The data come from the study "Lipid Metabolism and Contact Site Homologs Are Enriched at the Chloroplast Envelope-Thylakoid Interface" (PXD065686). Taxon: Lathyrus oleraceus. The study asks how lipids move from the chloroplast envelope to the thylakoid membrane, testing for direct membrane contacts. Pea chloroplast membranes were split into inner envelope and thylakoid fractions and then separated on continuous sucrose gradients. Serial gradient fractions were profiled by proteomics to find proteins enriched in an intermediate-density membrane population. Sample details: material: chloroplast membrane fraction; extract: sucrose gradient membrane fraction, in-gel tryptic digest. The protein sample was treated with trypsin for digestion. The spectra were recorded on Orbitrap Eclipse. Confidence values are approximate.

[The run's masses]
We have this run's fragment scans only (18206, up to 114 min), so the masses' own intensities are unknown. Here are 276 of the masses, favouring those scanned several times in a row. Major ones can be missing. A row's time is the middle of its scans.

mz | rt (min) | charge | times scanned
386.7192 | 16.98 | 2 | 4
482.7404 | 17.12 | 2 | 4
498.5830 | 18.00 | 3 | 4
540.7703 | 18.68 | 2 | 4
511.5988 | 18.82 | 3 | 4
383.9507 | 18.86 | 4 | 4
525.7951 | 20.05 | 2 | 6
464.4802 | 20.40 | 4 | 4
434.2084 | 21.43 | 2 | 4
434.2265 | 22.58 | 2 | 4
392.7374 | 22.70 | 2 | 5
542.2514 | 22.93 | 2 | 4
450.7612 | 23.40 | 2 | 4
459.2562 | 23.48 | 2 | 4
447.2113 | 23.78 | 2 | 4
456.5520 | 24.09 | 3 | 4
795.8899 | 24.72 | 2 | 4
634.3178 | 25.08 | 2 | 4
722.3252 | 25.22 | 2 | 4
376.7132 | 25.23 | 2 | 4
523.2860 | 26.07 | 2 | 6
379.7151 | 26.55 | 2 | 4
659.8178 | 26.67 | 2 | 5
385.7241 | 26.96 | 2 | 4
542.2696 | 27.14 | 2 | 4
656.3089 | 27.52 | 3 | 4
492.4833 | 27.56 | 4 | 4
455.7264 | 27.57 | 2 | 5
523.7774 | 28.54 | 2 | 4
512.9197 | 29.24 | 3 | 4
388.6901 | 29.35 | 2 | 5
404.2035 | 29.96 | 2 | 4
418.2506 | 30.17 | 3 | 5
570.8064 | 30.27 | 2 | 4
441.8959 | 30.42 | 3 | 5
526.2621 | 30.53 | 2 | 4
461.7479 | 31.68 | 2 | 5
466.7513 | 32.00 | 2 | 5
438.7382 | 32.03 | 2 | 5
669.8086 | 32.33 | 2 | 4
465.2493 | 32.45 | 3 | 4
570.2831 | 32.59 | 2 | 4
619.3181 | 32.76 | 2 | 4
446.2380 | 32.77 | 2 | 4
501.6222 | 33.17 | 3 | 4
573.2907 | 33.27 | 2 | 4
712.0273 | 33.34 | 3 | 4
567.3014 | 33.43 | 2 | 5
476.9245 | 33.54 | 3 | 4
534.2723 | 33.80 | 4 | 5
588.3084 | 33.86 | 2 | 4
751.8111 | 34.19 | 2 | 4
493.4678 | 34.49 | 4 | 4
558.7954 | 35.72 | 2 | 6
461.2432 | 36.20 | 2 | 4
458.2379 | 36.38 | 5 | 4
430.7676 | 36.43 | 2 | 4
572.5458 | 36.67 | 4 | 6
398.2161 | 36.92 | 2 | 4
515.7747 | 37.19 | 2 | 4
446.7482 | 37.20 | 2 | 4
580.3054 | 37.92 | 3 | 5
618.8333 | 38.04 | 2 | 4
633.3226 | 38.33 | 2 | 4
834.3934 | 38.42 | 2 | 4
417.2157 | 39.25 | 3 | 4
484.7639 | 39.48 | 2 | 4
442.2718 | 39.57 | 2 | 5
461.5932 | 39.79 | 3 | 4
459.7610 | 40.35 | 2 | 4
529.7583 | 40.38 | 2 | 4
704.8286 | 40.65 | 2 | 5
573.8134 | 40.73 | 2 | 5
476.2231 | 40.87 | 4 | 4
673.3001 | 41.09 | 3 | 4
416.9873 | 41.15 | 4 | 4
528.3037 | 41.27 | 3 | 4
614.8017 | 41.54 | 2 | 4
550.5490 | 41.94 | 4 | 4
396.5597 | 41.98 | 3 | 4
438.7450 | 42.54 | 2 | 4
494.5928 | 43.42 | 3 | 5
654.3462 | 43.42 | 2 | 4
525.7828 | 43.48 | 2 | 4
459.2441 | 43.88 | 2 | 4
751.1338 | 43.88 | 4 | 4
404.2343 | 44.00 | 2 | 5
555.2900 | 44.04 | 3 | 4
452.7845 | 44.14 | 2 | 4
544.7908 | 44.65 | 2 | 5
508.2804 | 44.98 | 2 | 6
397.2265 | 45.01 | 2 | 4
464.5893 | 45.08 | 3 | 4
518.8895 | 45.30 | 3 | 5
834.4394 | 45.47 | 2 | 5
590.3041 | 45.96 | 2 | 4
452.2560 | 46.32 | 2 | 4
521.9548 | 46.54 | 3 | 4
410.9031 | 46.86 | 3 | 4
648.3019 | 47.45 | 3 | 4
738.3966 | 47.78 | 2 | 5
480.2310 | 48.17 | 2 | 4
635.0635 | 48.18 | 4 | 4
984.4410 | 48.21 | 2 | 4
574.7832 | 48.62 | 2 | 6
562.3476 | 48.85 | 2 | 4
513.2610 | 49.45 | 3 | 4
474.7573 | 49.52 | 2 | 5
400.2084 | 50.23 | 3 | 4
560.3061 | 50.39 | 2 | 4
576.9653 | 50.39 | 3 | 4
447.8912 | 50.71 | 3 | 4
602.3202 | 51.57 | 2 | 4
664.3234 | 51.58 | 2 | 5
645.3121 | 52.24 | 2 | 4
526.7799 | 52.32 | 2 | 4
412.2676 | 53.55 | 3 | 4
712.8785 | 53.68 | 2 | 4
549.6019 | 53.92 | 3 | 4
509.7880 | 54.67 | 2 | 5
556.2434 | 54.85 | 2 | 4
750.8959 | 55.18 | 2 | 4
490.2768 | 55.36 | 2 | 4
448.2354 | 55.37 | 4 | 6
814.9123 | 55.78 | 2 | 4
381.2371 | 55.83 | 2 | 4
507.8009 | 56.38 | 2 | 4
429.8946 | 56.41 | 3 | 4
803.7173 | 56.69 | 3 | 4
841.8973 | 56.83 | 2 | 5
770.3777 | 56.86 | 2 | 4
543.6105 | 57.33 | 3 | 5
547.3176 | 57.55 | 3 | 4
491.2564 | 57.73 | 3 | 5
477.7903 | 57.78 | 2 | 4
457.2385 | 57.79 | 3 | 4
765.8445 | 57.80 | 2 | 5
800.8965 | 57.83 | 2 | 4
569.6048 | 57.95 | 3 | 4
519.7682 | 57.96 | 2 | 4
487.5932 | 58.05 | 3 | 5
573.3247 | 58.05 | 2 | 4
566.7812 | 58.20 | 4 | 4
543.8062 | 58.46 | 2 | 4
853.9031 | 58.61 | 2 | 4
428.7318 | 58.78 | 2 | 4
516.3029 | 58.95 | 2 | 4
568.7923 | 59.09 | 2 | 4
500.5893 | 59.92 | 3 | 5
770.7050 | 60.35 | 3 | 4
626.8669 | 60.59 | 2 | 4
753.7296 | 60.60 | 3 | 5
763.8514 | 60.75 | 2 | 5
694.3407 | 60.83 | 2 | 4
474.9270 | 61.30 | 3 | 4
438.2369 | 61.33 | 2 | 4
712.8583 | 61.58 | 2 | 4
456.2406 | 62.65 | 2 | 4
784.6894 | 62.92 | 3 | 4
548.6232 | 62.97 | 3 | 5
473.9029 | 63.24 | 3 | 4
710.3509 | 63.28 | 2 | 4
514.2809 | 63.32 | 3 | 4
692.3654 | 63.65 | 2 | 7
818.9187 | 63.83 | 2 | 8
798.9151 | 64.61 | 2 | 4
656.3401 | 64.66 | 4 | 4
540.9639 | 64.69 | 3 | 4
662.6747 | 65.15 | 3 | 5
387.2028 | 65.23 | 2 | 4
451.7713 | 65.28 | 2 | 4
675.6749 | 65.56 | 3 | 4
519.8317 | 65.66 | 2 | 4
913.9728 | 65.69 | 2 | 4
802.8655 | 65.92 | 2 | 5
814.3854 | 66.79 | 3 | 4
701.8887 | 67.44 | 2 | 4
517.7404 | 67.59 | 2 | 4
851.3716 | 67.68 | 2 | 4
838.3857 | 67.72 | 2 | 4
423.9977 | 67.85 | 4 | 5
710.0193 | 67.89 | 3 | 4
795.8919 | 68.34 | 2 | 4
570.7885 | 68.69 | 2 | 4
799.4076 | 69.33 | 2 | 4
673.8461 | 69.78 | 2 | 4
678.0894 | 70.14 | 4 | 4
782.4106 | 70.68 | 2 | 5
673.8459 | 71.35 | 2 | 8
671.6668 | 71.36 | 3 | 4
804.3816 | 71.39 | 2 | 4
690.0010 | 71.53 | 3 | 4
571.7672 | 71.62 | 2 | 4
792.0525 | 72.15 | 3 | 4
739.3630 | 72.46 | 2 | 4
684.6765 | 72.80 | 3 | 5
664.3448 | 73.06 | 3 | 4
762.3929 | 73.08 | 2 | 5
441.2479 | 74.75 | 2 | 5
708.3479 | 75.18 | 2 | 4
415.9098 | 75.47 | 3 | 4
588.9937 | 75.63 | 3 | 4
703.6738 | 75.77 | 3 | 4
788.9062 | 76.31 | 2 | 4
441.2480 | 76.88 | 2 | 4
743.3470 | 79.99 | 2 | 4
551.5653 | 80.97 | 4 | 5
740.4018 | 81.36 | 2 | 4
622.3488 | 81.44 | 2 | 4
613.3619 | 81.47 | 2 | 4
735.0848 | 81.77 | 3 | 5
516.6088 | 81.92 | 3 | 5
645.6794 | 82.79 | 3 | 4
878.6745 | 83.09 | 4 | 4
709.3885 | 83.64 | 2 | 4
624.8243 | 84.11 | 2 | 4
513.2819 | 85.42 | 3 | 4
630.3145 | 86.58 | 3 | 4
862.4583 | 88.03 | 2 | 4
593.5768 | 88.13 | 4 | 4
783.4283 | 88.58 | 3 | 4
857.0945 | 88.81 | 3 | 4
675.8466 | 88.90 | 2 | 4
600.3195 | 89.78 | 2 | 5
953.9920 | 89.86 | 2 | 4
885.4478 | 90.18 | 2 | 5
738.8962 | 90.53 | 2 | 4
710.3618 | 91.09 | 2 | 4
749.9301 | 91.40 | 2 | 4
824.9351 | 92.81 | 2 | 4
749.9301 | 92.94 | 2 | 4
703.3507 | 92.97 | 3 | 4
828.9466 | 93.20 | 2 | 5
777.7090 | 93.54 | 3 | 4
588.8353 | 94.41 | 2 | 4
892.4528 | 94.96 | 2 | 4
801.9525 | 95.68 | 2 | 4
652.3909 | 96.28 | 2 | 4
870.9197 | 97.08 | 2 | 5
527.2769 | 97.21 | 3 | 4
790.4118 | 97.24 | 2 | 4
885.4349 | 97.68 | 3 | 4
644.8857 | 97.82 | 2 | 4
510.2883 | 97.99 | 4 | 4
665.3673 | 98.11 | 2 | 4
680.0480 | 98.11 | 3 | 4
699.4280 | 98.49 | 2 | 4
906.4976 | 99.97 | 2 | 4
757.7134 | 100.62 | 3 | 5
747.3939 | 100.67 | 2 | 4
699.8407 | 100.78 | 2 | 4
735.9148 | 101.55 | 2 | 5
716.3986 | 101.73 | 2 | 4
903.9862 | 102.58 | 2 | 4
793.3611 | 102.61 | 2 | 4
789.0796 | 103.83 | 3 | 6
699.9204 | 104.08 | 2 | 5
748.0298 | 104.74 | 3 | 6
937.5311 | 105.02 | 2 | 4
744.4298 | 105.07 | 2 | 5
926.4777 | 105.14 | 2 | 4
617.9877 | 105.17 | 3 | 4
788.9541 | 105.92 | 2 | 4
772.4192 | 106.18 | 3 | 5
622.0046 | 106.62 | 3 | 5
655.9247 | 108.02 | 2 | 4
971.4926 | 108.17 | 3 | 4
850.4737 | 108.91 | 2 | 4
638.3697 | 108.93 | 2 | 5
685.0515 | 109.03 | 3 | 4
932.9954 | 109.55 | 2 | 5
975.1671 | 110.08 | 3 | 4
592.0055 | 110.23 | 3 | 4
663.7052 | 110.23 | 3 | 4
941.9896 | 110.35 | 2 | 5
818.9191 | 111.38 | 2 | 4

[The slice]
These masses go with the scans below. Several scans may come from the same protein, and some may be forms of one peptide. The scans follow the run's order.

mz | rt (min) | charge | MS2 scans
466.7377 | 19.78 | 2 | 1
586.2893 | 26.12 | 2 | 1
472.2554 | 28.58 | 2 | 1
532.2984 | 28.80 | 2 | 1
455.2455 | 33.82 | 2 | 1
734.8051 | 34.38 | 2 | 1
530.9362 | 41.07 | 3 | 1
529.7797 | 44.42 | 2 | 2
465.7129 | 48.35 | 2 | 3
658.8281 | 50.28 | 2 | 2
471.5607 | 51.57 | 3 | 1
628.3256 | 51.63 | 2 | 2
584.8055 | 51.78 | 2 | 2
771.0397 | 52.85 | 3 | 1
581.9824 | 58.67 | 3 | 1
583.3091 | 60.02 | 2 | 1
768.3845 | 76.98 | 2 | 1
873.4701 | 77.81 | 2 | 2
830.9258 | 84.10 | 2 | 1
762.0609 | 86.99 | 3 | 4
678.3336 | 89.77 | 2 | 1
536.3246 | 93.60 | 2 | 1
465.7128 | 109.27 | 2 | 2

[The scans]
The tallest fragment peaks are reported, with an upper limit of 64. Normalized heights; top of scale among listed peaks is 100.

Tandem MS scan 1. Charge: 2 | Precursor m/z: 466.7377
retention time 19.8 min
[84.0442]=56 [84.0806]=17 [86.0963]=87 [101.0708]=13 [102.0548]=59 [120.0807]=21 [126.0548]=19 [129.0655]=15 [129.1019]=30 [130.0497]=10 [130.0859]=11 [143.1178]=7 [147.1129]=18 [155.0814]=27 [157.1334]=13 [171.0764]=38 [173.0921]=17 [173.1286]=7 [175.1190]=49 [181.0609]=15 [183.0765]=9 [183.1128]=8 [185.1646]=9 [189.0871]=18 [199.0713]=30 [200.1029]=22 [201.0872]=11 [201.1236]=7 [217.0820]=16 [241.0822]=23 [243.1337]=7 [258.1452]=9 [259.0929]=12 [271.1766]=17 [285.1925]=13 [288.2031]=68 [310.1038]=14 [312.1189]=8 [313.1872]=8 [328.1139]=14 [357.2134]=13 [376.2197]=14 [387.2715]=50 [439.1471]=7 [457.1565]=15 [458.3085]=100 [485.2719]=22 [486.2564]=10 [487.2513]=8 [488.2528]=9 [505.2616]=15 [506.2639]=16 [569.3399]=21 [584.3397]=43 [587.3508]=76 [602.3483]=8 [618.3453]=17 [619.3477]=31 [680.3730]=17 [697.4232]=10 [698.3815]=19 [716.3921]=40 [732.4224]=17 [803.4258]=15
Interpretation: ESEEAVLR, probability 0.99
Source protein: Glutamate--tRNA ligase, chloroplastic/mitochondrial (KIW84_046215, A0A9D4XNA0)
Annotated peaks: y4 458.3085, imm. L/I 86.0963, y5 587.3508, y2 288.2031, a1 102.0548, imm. E-18 84.0442, y3 387.2715, y1 175.1190, y6 716.3921, b2-18 199.0713, int. EE-18 241.0822, y5-18 569.3399, y6-18 698.3815, a2 189.0871, y2-17 271.1766, int. EA-28 173.0921, b2 217.0820, y7 803.4258, b4-18 457.1565, b3-18 328.1139, int. EE 259.0929, int. EA 201.0872, int. EA-18 183.0765

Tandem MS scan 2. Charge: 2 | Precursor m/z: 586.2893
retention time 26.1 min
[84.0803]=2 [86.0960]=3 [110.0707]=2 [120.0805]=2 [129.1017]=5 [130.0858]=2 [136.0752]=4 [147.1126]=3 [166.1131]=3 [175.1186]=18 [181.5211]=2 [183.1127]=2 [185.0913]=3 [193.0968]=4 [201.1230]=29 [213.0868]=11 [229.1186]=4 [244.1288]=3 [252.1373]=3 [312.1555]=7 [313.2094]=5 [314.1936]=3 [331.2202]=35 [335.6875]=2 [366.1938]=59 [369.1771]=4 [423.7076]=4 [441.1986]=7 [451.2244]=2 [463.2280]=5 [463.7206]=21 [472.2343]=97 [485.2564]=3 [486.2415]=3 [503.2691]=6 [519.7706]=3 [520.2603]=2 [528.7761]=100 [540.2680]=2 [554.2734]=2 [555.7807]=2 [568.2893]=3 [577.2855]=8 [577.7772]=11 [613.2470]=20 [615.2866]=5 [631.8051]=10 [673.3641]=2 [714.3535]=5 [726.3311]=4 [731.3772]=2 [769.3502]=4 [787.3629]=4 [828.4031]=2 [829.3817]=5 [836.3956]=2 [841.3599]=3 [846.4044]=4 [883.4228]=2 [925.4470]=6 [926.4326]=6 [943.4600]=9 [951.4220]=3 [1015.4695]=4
Interpretation: DLPDVEGDRR, probability 0.99
Source protein: Homogentisate phytyltransferase 2 (KIW84_062457, A0A9D4W552)
Annotated peaks: y9^2+ 528.7761, y8^2+ 472.2343, y6^2+ 366.1938, y2 331.2202, a2 201.1230, y8-17^2+ 463.7206, int. PDVEGD 613.2470, y1 175.1186, precursor-17^2+ 577.7772, int. PD 213.0868, y8 943.4600, precursor-18^2+ 577.2855, b4 441.1986, int. PDV 312.1555, y8-17 926.4326, y8-18 925.4470, y4 503.2691, y8-18^2+ 463.2280, y7-17 829.3817, y5-17 615.2866, y2-18 313.2094, y6-17 714.3535, b7 726.3311, b2 229.1186, y7^2+ 423.7076, y7 846.4044, y2-17 314.1936, y4-17 486.2415, y9-18^2+ 519.7706, b8 841.3599, imm. L/I 86.0960, int. PD-28 185.0913, y4-18 485.2564, y7-18 828.4031, y6 731.3772, b5 540.2680, y9-17^2+ 520.2603

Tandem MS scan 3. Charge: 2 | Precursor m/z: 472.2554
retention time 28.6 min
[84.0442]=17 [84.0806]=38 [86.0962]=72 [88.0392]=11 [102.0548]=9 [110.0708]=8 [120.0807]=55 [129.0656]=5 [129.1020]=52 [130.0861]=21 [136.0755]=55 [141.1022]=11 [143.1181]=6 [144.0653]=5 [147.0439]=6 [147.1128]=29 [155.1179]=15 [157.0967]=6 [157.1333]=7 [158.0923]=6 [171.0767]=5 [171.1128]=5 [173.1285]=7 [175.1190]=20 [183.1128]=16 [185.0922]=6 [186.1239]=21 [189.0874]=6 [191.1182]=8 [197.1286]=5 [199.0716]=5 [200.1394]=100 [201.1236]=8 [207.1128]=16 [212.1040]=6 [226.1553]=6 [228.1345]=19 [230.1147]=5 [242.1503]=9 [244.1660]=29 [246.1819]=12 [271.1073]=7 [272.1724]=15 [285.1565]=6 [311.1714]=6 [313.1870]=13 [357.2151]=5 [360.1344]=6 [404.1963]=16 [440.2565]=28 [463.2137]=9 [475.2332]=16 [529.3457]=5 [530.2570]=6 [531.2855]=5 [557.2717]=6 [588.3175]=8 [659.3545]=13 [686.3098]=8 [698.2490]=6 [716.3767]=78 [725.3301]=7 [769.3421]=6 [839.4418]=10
Interpretation: NIGAIAC(cam)PK, probability 0.99
Source protein: Beta-carotene isomerase D27-like C-terminal domain-containing protein (KIW84_064394, A0A9D4WCL2)
Annotated peaks: a2 200.1394, y7 716.3767, imm. L/I 86.0962, y1-18 129.1020, imm. K-17 84.0806, y2 244.1660, y1 147.1128, y1-17 130.0861, b2 228.1345, y4 475.2332, y3 404.1963, y6 659.3545, int. GAIA 313.1870, int. IGA 242.1503, y5 588.3175, b3 285.1565, y2-18 226.1553

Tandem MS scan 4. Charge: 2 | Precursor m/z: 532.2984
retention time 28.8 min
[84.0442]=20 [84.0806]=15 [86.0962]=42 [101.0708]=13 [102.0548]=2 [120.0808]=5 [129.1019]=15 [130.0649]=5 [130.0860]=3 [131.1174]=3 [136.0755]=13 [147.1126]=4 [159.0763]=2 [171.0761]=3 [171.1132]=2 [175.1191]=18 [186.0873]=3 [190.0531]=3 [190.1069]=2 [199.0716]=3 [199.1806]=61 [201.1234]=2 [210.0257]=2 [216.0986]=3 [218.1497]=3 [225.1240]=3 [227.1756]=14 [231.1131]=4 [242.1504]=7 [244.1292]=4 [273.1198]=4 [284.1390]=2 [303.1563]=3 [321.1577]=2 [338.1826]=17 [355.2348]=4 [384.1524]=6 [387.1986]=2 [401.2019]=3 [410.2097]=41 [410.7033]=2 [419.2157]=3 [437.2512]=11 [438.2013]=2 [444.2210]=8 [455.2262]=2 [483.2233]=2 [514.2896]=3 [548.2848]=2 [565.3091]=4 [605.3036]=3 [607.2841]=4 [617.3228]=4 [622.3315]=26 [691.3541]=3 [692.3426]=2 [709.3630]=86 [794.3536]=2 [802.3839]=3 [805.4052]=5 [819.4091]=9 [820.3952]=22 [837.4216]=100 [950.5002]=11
Interpretation: LLQSGQVYR, probability 0.99
Source protein: Glutamate--tRNA ligase, chloroplastic/mitochondrial (KIW84_046215, A0A9D4XNA0)
Annotated peaks: y7 837.4216, y6 709.3630, a2 199.1806, imm. L/I 86.0962, y7-18^2+ 410.2097, y5 622.3315, y7-17 820.3952, imm. Q-17 84.0442, y1 175.1191, y2 338.1826, b2 227.1756, imm. Q 101.0708, imm. Y 136.0755, y8 950.5002, y3 437.2512, y7-18 819.4091, int. LQ 242.1504, int. QSG 273.1198, y4 565.3091, b3 355.2348, int. QS 216.0986, y5-17 605.3036, y7^2+ 419.2157, int. GQ 186.0873, y6-18 691.3541, y5-17^2+ 303.1563, y2-17 321.1577, y4-17 548.2848, y7-17^2+ 410.7033, y6-17 692.3426

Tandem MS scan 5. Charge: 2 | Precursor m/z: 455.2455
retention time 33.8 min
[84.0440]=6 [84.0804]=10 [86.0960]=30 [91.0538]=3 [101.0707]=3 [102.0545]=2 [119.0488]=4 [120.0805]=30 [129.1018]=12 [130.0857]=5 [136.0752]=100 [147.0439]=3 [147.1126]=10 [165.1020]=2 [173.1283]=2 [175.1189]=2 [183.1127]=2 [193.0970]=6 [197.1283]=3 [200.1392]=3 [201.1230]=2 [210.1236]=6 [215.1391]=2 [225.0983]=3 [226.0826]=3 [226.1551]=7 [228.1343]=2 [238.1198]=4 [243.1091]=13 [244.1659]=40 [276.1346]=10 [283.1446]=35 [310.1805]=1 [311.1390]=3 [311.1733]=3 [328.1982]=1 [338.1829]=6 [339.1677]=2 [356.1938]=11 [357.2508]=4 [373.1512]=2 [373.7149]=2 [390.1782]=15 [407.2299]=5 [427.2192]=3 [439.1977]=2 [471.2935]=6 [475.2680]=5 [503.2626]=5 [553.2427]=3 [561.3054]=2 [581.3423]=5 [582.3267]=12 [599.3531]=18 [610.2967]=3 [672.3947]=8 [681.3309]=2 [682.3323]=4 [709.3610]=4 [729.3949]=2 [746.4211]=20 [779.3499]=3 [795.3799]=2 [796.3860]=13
Interpretation: YFQNIPK, probability 0.98
Source protein: Uncharacterized protein (KIW84_057173, A0A9D4X2J3)
Annotated peaks: imm. Y 136.0752, y2 244.1659, a2 283.1446, imm. L/I 86.0960, imm. F 120.0805, y6 746.4211, y5 599.3531, int. FQN 390.1782, int. QN 243.1091, y1-18 129.1018, y5-17 582.3267, int. QNI 356.1938, int. FQ 276.1346, imm. K-17 84.0804, y1 147.1126, y2-18 226.1551, imm. Q-17 84.0440, y4 471.2935, int. FQNI 503.2626, y1-17 130.0857, y3 357.2508, imm. Q 101.0707, int. NI-28 200.1392, b2 311.1390, b4 553.2427, b3 439.1977, int. NI 228.1343, y6-17 729.3949, y6^2+ 373.7149

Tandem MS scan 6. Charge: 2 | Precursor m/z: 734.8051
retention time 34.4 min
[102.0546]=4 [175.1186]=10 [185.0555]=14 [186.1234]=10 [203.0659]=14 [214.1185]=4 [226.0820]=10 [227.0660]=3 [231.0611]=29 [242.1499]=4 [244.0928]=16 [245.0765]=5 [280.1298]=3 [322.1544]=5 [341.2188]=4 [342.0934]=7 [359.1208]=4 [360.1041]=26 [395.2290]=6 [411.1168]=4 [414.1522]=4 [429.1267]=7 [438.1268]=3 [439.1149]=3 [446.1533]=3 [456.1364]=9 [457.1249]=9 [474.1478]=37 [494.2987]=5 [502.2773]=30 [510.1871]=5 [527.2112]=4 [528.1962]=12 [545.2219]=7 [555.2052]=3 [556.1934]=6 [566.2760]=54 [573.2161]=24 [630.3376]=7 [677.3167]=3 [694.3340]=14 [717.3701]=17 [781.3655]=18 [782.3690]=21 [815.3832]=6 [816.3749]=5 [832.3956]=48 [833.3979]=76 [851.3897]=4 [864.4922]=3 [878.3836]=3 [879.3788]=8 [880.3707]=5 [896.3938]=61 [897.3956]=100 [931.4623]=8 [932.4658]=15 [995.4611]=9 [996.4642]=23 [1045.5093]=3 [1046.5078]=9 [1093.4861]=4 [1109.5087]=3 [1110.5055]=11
Interpretation: unassigned
A peptide near this m/z would explain some peaks: DDENVNSQPFM(ox)R, charge 2, m/z 734.31; its peaks: y1 175.1186, b2 231.0611, y2 322.1544, b3 360.1041, b4 474.1478, y4 566.2760, b5 573.2161, y5 694.3340, y6 781.3655

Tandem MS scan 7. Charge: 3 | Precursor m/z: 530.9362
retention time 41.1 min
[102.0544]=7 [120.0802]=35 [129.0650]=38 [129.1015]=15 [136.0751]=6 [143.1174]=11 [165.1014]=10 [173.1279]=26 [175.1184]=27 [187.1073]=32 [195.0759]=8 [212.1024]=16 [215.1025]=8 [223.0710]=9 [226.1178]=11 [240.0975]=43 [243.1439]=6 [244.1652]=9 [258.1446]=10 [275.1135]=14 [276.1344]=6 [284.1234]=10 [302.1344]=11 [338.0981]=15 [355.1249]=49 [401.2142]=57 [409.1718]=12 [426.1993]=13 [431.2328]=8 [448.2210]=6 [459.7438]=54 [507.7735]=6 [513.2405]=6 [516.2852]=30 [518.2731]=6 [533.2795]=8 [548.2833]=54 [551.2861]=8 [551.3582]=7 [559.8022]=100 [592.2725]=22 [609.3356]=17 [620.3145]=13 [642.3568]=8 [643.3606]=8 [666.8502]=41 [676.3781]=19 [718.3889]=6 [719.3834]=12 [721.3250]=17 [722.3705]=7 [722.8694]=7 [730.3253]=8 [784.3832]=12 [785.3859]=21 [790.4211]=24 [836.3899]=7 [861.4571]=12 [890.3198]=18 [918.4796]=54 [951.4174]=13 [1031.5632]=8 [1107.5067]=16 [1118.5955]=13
Interpretation: none found

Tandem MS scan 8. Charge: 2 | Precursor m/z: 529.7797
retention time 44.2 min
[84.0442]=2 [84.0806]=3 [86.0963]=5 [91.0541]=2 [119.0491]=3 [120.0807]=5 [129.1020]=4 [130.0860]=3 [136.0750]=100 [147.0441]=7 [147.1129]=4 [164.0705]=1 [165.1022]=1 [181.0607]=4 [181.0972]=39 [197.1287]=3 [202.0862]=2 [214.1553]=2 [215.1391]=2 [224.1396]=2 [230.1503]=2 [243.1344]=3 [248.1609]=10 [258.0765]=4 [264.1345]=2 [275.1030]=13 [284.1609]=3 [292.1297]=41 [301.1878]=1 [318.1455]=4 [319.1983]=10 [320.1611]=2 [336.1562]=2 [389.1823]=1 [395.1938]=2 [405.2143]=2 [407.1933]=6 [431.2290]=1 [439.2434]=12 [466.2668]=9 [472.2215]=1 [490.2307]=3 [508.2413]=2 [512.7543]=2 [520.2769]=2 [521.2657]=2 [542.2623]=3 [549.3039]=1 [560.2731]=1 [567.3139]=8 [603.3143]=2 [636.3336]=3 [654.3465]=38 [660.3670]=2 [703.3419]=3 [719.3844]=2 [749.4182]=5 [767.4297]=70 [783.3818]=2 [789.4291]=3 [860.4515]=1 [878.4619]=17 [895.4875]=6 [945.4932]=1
Interpretation: YQISTFATK, probability 0.99
Source protein: Homogentisate phytyltransferase 2 (KIW84_062457, A0A9D4W552)
Annotated peaks: imm. Y 136.0750, y7 767.4297, b2 292.1297, y6 654.3465, y8-17 878.4619, b2-17 275.1030, y8-18^2+ 439.2434, y3 319.1983, y2 248.1609, y4 466.2668, y5 567.3139, int. STFA 407.1933, y8 895.4875, y7-18 749.4182, imm. F 120.0807, imm. L/I 86.0963, y1-18 129.1020, y1 147.1129, int. STF-18 318.1455, y6-18 636.3336, y1-17 130.0860, y5^2+ 284.1609, imm. K-17 84.0806, int. TFA 320.1611, y2-18 230.1503, a2 264.1345, imm. Q-17 84.0442, b3 405.2143, precursor-17^2+ 521.2657, int. STF 336.1562, y5-18 549.3039, y3-18 301.1878

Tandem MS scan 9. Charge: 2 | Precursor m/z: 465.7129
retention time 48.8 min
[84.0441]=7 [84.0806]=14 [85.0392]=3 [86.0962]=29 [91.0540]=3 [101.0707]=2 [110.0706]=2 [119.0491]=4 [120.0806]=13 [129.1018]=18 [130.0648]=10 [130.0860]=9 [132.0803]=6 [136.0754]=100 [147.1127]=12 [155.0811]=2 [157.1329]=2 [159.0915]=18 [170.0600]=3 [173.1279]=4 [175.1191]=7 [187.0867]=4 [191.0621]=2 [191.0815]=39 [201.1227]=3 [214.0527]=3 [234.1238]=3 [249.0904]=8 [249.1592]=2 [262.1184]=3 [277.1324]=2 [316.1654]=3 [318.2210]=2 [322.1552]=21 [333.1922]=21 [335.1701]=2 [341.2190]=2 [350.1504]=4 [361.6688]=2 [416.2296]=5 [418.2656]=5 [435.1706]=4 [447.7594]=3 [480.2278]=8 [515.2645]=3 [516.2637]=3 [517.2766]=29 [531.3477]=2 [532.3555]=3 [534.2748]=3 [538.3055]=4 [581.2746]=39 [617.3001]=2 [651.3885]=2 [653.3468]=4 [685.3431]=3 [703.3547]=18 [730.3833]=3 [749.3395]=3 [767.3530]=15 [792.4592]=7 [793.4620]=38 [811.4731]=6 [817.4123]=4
Interpretation: no peptide assigned

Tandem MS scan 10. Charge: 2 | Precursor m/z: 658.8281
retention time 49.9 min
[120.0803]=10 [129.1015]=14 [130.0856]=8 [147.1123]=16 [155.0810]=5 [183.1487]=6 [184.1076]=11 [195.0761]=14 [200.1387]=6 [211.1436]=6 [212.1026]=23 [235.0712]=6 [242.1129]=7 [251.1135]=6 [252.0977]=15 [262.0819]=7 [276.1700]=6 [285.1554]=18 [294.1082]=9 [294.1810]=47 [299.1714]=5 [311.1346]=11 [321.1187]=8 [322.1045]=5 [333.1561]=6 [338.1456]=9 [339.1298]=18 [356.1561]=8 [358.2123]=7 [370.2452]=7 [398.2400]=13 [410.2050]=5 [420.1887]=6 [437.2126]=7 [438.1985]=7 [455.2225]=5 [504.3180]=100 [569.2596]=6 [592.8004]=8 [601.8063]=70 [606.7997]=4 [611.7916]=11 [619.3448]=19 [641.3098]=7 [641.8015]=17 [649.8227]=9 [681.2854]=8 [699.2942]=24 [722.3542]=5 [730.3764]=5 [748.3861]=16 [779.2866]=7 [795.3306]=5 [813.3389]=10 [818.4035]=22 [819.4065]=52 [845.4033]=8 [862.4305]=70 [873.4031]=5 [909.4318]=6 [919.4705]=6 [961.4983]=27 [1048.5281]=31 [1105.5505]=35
Interpretation: NPGSVNQ(deam)DPIFK, probability 0.95
Source protein: Chlorophyll a-b binding protein P4, chloroplastic (lhcA-P4, Q9SQL2)
Annotated peaks: y4 504.3180, y11^2+ 601.8063, y7 862.4305, y2 294.1810, y10 1105.5505, y9 1048.5281, y8 961.4983, b2 212.1026, y5 619.3448, b4-17 339.1298, y6 748.3861, y1 147.1123, b3-17 252.0977, y1-18 129.1015, b2-17 195.0761, a2 184.1076, b8 813.3389, imm. F 120.0803, b4-18 338.1456, precursor-18^2+ 649.8227, b4 356.1561, y11-18^2+ 592.8004, y7-17 845.4033, y1-17 130.0856, b7-17 681.2854, b5-17 438.1985, int. PGS 242.1129, b5-18 437.2126, int. PIF 358.2123, y2-18 276.1700, int. PI-28 183.1487, b3-18 251.1135, int. PI 211.1436, y6-18 730.3764, b8-18 795.3306, b5 455.2225, int. PG 155.0810

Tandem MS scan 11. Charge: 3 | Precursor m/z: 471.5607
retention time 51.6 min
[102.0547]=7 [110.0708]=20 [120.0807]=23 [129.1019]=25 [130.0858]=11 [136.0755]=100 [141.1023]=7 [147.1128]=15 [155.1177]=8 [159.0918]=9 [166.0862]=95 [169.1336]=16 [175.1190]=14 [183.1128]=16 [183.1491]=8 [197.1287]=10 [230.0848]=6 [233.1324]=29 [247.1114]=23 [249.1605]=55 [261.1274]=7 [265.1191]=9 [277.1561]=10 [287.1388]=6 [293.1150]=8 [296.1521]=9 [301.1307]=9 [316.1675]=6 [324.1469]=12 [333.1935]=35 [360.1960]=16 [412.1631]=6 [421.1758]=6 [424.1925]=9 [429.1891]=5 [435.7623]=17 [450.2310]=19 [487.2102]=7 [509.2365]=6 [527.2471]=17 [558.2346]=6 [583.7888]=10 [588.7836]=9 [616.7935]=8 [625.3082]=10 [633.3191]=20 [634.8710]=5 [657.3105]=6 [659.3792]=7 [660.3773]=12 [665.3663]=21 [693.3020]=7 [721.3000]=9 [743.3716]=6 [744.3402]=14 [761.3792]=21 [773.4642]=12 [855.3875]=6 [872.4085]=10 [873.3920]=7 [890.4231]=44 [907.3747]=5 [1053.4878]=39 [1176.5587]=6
Interpretation: VM(ox)LYEQYHWK, probability 0.99
Source protein: Uncharacterized protein (KIW84_061989, A0A9D5A582)
Annotated peaks: imm. Y 136.0755, int. LY-28 249.1605, y6 890.4231, y7 1053.4878, y2 333.1935, int. M(ox)L-28 233.1324, y1-18 129.1019, b2 247.1114, y5 761.3792, y4 633.3191, imm. H 110.0708, precursor-64^3+ 450.2310, y7^2+ 527.2471, b2-64 183.1128, b3 360.1960, y1 147.1128, int. HW 324.1469, y1-17 130.0858, int. LY 277.1561, y9-64^2+ 625.3082, y8^2+ 583.7888, y6-18 872.4085, int. HW-28 296.1521, int. YH 301.1307, imm. W 159.0918, int. M(ox)LY 424.1925, int. YE-28 265.1191, int. YE 293.1150, y6-17 873.3920, imm. E 102.0547, int. YHW 487.2102, int. M(ox)L 261.1274, y2-17 316.1675, y9^2+ 657.3105, int. YEQ 421.1758, int. EQYH 558.2346, int. QYH 429.1891

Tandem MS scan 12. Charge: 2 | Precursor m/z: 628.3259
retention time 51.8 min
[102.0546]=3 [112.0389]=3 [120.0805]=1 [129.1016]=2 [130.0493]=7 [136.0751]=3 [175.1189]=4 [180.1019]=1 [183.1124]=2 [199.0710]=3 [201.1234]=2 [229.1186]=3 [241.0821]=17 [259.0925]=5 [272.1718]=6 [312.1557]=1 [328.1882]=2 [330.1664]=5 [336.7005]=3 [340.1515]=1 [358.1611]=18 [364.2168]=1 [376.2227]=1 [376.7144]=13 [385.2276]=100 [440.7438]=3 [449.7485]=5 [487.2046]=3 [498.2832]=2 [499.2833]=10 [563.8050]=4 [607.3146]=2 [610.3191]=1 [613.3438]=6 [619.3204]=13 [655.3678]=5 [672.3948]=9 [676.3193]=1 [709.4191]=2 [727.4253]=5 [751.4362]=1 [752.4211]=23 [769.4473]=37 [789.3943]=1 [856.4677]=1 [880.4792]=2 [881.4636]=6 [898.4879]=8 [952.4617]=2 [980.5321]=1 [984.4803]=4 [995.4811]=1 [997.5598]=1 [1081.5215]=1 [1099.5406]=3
Interpretation: (ac)-SEVEPPFRPR, probability 0.99
Source protein: Uncharacterized protein (KIW84_057173, A0A9D4X2J3)
Annotated peaks: y6^2+ 385.2276, y6 769.4473, y6-17 752.4211, b3 358.1611, b2-18 241.0821, precursor-18^2+ 619.3204, y6-17^2+ 376.7144, y8^2+ 499.2833, y5 672.3948, y7 898.4879, b1 130.0493, y2 272.1718, y7-17 881.4636, a3 330.1664, y5-17 655.3678, b2 259.0925, y7^2+ 449.7485, y9^2+ 563.8050, y1 175.1189, b8 984.4803, int. EV 229.1186, y5^2+ 336.7005, b4 487.2046, a1 102.0546, y7-18^2+ 440.7438, y7-18 880.4792, int. PPFR 498.2832, y5-17^2+ 328.1882, int. EV-28 201.1234, y8 997.5598, b3-18 340.1515, imm. F 120.0805, y8-17 980.5321

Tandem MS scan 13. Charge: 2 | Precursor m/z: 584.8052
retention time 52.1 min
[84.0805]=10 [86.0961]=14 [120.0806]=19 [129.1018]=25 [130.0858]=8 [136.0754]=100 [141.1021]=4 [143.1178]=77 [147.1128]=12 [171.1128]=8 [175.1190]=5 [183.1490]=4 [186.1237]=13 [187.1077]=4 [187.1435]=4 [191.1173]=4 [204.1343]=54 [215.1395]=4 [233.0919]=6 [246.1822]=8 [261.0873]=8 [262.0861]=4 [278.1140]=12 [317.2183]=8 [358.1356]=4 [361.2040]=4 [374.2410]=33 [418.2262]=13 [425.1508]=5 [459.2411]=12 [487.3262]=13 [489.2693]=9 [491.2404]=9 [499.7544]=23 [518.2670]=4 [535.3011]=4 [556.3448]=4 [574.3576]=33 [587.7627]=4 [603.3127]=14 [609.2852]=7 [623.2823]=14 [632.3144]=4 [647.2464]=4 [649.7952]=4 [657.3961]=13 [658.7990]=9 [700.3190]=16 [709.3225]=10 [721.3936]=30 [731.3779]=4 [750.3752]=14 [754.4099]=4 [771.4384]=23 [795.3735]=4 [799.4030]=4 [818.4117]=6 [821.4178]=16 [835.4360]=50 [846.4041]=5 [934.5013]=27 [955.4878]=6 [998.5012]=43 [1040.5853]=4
Interpretation: GIYNM(ox)SLGIGK, probability 0.99
Source protein: Uncharacterized protein (KIW84_057173, A0A9D4X2J3)
Annotated peaks: imm. Y 136.0754, a2 143.1178, y2 204.1343, y8 835.4360, y9 998.5012, y6 574.3576, y4 374.2410, y7 721.3936, y9-64 934.5013, y1-18 129.1018, y8-64 771.4384, y9^2+ 499.7544, imm. L/I 86.0961, y7-64 657.3961, y8^2+ 418.2262, y5 487.3262, y1 147.1128, int. YN 278.1140, imm. K-17 84.0805, y9-17^2+ 491.2404, b2 171.1128, y3 317.2183, y1-17 130.0858, y8-17 818.4117, int. YNM(ox) 425.1508, y2-17 187.1077, b7-64 731.3779, b7 795.3735, int. NM(ox) 262.0861, y6-18 556.3448, y7^2+ 361.2040
Likely co-fragmented peptide: GKYDLDHNSSGAATVAFNAGDVK, charge 4, m/z 585.03; its peaks: b2 186.1237, y2 246.1822, y5 489.2693, y6 603.3127, y7 750.3752, y8 821.4178

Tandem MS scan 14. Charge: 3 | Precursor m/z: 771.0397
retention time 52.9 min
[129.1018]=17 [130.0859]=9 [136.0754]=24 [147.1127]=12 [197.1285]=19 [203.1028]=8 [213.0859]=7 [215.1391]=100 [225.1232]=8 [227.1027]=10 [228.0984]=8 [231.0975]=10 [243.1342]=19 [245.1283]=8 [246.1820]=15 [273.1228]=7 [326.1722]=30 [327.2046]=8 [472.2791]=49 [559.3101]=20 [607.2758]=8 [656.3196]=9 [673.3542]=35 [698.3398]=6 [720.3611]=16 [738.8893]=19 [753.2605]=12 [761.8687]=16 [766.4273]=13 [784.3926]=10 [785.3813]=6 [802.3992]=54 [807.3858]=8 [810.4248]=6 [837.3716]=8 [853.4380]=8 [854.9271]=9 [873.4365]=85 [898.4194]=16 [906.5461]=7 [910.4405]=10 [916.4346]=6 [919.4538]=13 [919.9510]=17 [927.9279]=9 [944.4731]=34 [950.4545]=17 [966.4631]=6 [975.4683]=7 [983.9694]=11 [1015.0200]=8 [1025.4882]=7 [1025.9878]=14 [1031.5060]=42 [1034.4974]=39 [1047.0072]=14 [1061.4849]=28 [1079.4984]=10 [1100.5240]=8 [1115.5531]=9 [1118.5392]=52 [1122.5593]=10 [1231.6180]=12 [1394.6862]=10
Interpretation: no reliable match

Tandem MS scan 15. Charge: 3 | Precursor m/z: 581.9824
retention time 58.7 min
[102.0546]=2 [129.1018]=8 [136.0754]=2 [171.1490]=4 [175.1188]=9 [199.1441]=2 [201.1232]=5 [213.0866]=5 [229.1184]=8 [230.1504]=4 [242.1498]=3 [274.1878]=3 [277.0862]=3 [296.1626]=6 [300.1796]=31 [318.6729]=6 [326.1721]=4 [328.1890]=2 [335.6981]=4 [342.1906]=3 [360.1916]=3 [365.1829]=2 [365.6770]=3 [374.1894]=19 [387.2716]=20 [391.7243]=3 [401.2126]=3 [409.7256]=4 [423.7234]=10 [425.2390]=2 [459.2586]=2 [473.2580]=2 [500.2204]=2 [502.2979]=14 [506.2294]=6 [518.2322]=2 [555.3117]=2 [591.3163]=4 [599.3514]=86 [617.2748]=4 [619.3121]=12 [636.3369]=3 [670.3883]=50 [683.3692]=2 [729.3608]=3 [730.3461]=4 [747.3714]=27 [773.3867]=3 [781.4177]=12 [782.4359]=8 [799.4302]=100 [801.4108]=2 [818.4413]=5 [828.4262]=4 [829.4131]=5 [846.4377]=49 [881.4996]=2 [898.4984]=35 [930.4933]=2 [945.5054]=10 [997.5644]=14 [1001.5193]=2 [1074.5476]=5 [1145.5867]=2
Interpretation: TKEM(ox)IQVVEAPDIVR, probability 0.99
Source protein: Plastid-lipid-associated protein 8 (KIW84_060874, A0A9D4W436)
Annotated peaks: y7 799.4302, y5 599.3514, y6 670.3883, b7 846.4377, y8 898.4984, y5^2+ 300.1796, b6 747.3714, y3 387.2716, b6^2+ 374.1894, y9 997.5644, y4 502.2979, b5 619.3121, y7-18 781.4177, b7^2+ 423.7234, b8 945.5054, y1 175.1188, b7-64 782.4359, int. VE 229.1184, b4 506.2294, int. PD 213.0866, a7 818.4413, b7-17 829.4131, int. VE-28 201.1232, b9 1074.5476, b7-18 828.4262, int. PDI 326.1721, y6^2+ 335.6981, b2 230.1504, b6-17 730.3461, a5 591.3163, int. VV-28 171.1490, b6-17^2+ 365.6770, b6-18 729.3608, int. IQ 242.1498, y2 274.1878, int. EM(ox) 277.0862, int. VVE 328.1890, b6-64 683.3692, b8^2+ 473.2580, b10 1145.5867, int. PDIV 425.2390, int. VV 199.1441, imm. E 102.0546, b5-64 555.3117, b6-18^2+ 365.1829

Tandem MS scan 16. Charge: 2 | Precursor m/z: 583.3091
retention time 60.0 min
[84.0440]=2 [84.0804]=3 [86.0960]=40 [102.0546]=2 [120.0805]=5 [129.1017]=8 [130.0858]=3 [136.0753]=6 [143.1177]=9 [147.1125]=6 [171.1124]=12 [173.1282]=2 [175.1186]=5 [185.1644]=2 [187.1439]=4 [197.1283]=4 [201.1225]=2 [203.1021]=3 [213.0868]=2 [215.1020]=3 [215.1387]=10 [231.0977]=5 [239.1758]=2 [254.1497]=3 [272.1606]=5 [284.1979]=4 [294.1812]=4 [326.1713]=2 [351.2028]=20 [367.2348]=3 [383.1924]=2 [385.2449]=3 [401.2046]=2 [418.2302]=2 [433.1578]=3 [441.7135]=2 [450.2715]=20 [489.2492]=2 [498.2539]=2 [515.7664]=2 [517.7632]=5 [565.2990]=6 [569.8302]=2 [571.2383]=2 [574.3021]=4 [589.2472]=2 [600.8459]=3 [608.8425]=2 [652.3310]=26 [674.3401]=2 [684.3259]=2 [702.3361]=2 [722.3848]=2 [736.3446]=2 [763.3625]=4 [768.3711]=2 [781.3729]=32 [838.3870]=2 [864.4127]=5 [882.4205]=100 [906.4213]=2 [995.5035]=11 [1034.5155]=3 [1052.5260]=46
Interpretation: IGITESDVGFK, probability 0.99
Source protein: histidine--tRNA ligase (KIW84_031595, A0A9D4XR13)
Annotated peaks: y8 882.4205, y10 1052.5260, imm. L/I 86.0960, y7 781.3729, y6 652.3310, y4 450.2715, y3 351.2028, b2 171.1124, y9 995.5035, int. IT 215.1387, a2 143.1177, y1-18 129.1017, y5 565.2990, y1 147.1125, int. GIT 272.1606, imm. F 120.0805, y10-18^2+ 517.7632, y8-18 864.4127, int. TE 231.0977, y2 294.1812, b3 284.1979, y7-18 763.3625, int. IT-28 187.1439, int. IT-18 197.1283, precursor-18^2+ 574.3021, y10-18 1034.5155, y1-17 130.0858, int. TESD 433.1578, imm. K-17 84.0804, b4-18 367.2348, b4 385.2449, int. TE-28 203.1021, int. DV 215.1020, int. GIT-18 254.1497, imm. E-18 84.0440, y8^2+ 441.7135, imm. E 102.0546, int. TE-18 213.0868, y9-18^2+ 489.2492, int. GITE 401.2046, y9^2+ 498.2539

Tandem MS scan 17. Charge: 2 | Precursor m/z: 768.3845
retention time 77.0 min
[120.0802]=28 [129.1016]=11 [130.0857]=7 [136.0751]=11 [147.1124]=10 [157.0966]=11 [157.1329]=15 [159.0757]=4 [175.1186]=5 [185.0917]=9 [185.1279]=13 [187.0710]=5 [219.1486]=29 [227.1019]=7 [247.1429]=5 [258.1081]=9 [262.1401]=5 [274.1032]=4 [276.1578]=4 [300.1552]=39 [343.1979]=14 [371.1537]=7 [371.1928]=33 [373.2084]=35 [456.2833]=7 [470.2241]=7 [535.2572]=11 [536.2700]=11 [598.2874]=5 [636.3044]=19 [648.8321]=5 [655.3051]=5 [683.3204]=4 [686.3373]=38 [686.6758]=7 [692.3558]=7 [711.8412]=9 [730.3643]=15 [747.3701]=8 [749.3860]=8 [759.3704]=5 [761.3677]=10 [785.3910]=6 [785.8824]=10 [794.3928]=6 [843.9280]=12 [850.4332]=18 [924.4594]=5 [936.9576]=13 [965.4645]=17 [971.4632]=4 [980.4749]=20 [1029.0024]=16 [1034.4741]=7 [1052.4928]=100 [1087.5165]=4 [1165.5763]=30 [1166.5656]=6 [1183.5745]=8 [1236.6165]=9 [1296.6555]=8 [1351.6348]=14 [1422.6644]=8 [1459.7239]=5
Interpretation: IADAISDTITC(cam)LDK, probability 0.99
Source protein: Uncharacterized protein (KIW84_050541, A0A9D4WK44)
Annotated peaks: y9 1052.4928, b3 300.1552, b7 686.3373, b4 371.1928, y10 1165.5763, y5 636.3044, y7 850.4332, y8 965.4645, a2 157.1329, y12 1351.6348, a4 343.1979, b2 185.1279, y1-18 129.1016, y4 535.2572, y1 147.1124, y11 1236.6165, y13^2+ 711.8412, int. ADA 258.1081, y13 1422.6644, y6 749.3860, y1-17 130.0857, y9-18 1034.4741, y2 262.1401, int. AD 187.0710, precursor-18^2+ 759.3704, int. AD-28 159.0757

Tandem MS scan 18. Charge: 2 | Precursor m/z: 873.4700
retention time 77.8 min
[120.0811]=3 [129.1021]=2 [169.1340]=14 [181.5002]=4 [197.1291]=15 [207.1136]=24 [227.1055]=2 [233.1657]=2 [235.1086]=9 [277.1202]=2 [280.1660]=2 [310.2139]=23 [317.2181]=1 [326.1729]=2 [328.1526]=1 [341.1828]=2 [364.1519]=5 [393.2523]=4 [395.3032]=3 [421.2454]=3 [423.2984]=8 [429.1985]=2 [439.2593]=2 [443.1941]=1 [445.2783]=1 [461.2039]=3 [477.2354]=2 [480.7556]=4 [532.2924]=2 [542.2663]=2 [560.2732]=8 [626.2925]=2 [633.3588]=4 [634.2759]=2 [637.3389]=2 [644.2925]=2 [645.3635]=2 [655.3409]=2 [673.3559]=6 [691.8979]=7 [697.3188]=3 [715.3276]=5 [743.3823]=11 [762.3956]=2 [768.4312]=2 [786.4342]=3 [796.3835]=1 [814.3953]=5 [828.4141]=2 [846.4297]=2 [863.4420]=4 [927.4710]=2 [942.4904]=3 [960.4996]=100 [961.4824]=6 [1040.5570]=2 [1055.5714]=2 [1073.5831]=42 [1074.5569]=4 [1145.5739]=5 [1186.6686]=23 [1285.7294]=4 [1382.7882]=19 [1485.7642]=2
Interpretation: SFEPVILPTETSQAVK, probability 0.99
Source protein: Mechanosensitive ion channel protein 2, chloroplastic-like (KIW84_022986, A0A9D4YHN9)
Annotated peaks: y9 960.4996, y10 1073.5831, a2 207.1136, y11 1186.6686, int. PVI 310.2139, y13 1382.7882, int. PV 197.1291, int. PV-28 169.1340, b2 235.1086, b5 560.2732, int. PVIL 423.2984, y13^2+ 691.8979, b6 673.3559, b3 364.1519, y9^2+ 480.7556, y6 633.3588, y12 1285.7294, y8 863.4420, b7 786.4342, imm. F 120.0811, y9-18 942.4904, b4 461.2039, int. PTETSQ 644.2925, b6-18 655.3409, int. FE 277.1202, a6 645.3635, y10-18 1055.5714, int. PTET 429.1985, y1-18 129.1021, b5-18 542.2663, y7 762.3956, int. EPV 326.1729, y8-17 846.4297, b7-18 768.4312, int. PTE 328.1526, b4-18 443.1941, y3 317.2181, y4 445.2783

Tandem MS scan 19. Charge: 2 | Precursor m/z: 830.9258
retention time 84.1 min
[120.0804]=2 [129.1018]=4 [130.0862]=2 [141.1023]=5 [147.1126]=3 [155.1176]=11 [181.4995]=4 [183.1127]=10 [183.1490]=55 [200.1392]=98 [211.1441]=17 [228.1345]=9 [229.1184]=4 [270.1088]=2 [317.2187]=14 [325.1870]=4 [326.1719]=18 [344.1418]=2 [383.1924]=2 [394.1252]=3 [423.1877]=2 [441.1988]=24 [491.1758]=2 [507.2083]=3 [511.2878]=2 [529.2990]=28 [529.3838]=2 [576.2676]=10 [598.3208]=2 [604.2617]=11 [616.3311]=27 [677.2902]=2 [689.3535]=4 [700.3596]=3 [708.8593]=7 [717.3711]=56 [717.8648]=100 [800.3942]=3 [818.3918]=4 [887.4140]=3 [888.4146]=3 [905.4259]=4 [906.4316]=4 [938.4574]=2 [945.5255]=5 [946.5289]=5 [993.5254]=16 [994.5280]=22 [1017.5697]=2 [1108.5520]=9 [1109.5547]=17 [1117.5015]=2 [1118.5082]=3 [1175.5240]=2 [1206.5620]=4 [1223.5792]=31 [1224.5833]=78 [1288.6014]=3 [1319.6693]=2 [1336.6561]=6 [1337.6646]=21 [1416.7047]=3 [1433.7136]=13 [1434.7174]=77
Interpretation: NIPIDDYLTSPDGLK, probability 0.99
Source protein: peptidylprolyl isomerase (KIW84_050279, A0A9D4WL78)
Annotated peaks: a2 200.1392, y7 717.3711, y11 1223.5792, y5 529.2990, y6 616.3311, int. PIDD 441.1988, int. PID 326.1719, y9 993.5254, y3 317.2187, y13 1433.7136, int. PIDDY 604.2617, y10 1108.5520, b2 228.1345, y12 1336.6561, y11-17 1206.5620, y1-18 129.1018, b3 325.1870, y1 147.1126, int. DDY 394.1252, int. IDDY 507.2083, y1-17 130.0862, y5-18 511.2878, y6-18 598.3208, int. PDG 270.1088, int. PDGL 383.1924

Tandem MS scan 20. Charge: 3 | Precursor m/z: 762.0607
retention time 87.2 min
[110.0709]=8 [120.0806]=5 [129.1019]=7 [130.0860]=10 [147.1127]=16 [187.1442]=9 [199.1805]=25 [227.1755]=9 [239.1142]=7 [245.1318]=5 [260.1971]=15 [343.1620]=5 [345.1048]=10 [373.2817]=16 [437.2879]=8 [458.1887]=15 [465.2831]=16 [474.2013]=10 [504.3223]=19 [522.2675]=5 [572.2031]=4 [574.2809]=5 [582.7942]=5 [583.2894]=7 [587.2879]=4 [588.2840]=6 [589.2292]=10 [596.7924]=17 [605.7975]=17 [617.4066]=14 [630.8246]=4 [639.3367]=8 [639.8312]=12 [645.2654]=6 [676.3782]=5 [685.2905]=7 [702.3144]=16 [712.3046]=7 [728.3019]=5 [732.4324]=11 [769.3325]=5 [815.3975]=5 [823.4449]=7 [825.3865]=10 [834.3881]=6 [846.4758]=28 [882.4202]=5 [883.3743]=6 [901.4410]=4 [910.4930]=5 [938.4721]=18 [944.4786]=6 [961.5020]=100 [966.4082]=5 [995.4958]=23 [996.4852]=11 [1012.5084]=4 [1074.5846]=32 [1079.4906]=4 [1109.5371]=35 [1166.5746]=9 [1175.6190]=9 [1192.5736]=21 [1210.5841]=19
Interpretation: not identified

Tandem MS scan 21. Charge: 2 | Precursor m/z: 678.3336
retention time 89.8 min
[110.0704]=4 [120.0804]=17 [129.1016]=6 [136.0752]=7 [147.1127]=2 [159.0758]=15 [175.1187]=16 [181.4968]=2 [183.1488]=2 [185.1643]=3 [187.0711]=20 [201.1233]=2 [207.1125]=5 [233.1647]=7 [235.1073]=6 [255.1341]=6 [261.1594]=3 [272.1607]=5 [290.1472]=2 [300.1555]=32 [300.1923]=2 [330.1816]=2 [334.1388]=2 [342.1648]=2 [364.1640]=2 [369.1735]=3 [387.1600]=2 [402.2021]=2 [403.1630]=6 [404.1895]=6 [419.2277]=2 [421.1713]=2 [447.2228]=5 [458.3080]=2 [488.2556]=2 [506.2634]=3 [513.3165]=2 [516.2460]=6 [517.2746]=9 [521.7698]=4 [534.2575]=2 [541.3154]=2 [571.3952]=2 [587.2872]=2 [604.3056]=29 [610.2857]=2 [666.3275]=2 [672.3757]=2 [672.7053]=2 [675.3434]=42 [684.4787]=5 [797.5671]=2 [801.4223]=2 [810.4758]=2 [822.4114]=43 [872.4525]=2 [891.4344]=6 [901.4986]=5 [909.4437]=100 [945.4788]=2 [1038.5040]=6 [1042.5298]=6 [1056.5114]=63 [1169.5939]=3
Interpretation: DALFSFASLNDR, probability 0.99
Source protein: DUF1995 domain-containing protein (KIW84_064050, A0A9D5A7L0)
Annotated peaks: y8 909.4437, y9 1056.5114, y7 822.4114, y6 675.3434, b3 300.1555, y5 604.3056, b2 187.0711, imm. F 120.0804, y1 175.1187, a2 159.0758, y4 517.2746, int. LF-28 233.1647, y9-18 1038.5040, y3 404.1895, int. FS 235.1073, y8-18 891.4344, b5-18 516.2460, a3 272.1607, int. FS-28 207.1125, b4 447.2228, int. LF 261.1594, a5 506.2634, y10 1169.5939, int. SL 201.1233, y3-17 387.1600, a4 419.2277, b5 534.2575, y2 290.1472

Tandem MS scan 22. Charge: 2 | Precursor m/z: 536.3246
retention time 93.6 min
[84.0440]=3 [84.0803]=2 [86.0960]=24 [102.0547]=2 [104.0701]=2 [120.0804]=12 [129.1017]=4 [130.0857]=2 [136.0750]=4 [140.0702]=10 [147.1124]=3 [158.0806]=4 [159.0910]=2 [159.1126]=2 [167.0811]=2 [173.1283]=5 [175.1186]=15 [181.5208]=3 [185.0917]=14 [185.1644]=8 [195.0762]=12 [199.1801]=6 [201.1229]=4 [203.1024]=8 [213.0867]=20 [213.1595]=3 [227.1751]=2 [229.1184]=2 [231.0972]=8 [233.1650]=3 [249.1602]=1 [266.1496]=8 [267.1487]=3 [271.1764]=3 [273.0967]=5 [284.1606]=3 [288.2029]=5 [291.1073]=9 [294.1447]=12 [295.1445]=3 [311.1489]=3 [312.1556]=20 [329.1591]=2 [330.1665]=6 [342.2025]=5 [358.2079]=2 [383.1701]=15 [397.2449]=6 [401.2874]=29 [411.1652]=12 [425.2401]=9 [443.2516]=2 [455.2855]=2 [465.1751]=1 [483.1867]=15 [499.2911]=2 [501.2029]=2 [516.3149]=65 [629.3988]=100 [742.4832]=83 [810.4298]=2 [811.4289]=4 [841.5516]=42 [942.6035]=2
Interpretation: ETVLLDLLR, probability 0.99
Source protein: Mechanosensitive ion channel protein 2, chloroplastic-like (KIW84_022986, A0A9D4YHN9)
Annotated peaks: y5 629.3988, y6 742.4832, y4 516.3149, y7 841.5516, y3 401.2874, imm. L/I 86.0960, b3-18 312.1556, b2-18 213.0867, y1 175.1186, b4-18 425.2401, a2 203.1024, b2 231.0972, int. VL-28 185.1644, b3 330.1665, int. LL-28 199.1801, y2 288.2029, int. LLD 342.2025, int. TV-28 173.1283, int. TV 201.1229, int. VL 213.1595, imm. E-18 84.0440, y2-17 271.1764, a1 102.0547, int. LL 227.1751, b4 443.2516, y8 942.6035, int. LLDL 455.2855, int. LD 229.1184, y4-17 499.2911

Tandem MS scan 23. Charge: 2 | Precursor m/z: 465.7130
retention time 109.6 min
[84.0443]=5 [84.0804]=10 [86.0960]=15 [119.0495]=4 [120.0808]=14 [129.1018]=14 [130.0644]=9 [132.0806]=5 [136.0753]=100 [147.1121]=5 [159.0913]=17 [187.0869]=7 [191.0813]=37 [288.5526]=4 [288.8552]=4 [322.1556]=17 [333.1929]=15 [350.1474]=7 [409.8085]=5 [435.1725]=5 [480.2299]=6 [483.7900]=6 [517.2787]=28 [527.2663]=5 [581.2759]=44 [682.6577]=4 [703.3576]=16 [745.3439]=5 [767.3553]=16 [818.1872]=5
Interpretation: none found

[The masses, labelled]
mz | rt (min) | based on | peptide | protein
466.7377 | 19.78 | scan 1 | ESEEAVLR | Glutamate--tRNA ligase, chloroplastic/mitochondrial (A0A9D4XNA0)
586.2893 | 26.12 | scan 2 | DLPDVEGDRR | Homogentisate phytyltransferase 2 (A0A9D4W552)
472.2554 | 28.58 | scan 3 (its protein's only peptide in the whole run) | NIGAIAC(cam)PK | Beta-carotene isomerase D27-like C-terminal domain-containing protein (A0A9D4WCL2) (rests on one peptide)
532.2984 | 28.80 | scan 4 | LLQSGQVYR | Glutamate--tRNA ligase, chloroplastic/mitochondrial (A0A9D4XNA0)
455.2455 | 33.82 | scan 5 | YFQNIPK | Uncharacterized protein (A0A9D4X2J3)
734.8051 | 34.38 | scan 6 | unlabelled | -
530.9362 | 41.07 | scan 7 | unlabelled | -
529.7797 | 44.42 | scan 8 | YQISTFATK | Homogentisate phytyltransferase 2 (A0A9D4W552)
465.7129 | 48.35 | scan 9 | unlabelled | -
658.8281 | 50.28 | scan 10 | NPGSVNQ(deam)DPIFK | lhcA-P4
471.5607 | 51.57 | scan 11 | VM(ox)LYEQYHWK | Uncharacterized protein (A0A9D5A582)
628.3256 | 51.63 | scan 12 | (ac)-SEVEPPFRPR | Uncharacterized protein (A0A9D4X2J3)
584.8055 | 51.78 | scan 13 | GIYNM(ox)SLGIGK | Uncharacterized protein (A0A9D4X2J3)
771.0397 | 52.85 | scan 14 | unlabelled | -
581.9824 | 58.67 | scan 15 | TKEM(ox)IQVVEAPDIVR | Plastid-lipid-associated protein 8 (A0A9D4W436)
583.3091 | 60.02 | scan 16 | IGITESDVGFK | histidine--tRNA ligase (A0A9D4XR13)
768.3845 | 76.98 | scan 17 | IADAISDTITC(cam)LDK | Uncharacterized protein (A0A9D4WK44)
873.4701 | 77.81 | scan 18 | SFEPVILPTETSQAVK | Mechanosensitive ion channel protein 2, chloroplastic-like (A0A9D4YHN9)
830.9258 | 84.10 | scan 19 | NIPIDDYLTSPDGLK | peptidylprolyl isomerase (A0A9D4WL78)
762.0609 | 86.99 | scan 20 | unlabelled | -
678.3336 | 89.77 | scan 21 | DALFSFASLNDR | DUF1995 domain-containing protein (A0A9D5A7L0)
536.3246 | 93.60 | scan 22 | ETVLLDLLR | Mechanosensitive ion channel protein 2, chloroplastic-like (A0A9D4YHN9)
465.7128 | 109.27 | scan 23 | unlabelled | -

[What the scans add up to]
- Scans 1 and 4: 2 peptides of Glutamate--tRNA ligase, chloroplastic/mitochondrial (KIW84_046215, A0A9D4XNA0). These scans cover residues 102-109 and 147-155 of its 565 residues.
- Scans 2 and 8: 2 peptides of Homogentisate phytyltransferase 2 (KIW84_062457, A0A9D4W552). These scans cover residues 285-303 of its 389 residues.
- Scans 5, 12 and 13: 3 peptides of Uncharacterized protein (KIW84_057173, A0A9D4X2J3). These scans cover residues 2-11, 20-26 and 57-67 of its 69 residues.
- Scans 18 and 22: 2 peptides of Mechanosensitive ion channel protein 2, chloroplastic-like (KIW84_022986, A0A9D4YHN9). These scans cover residues 177-192 and 435-443 of its 714 residues.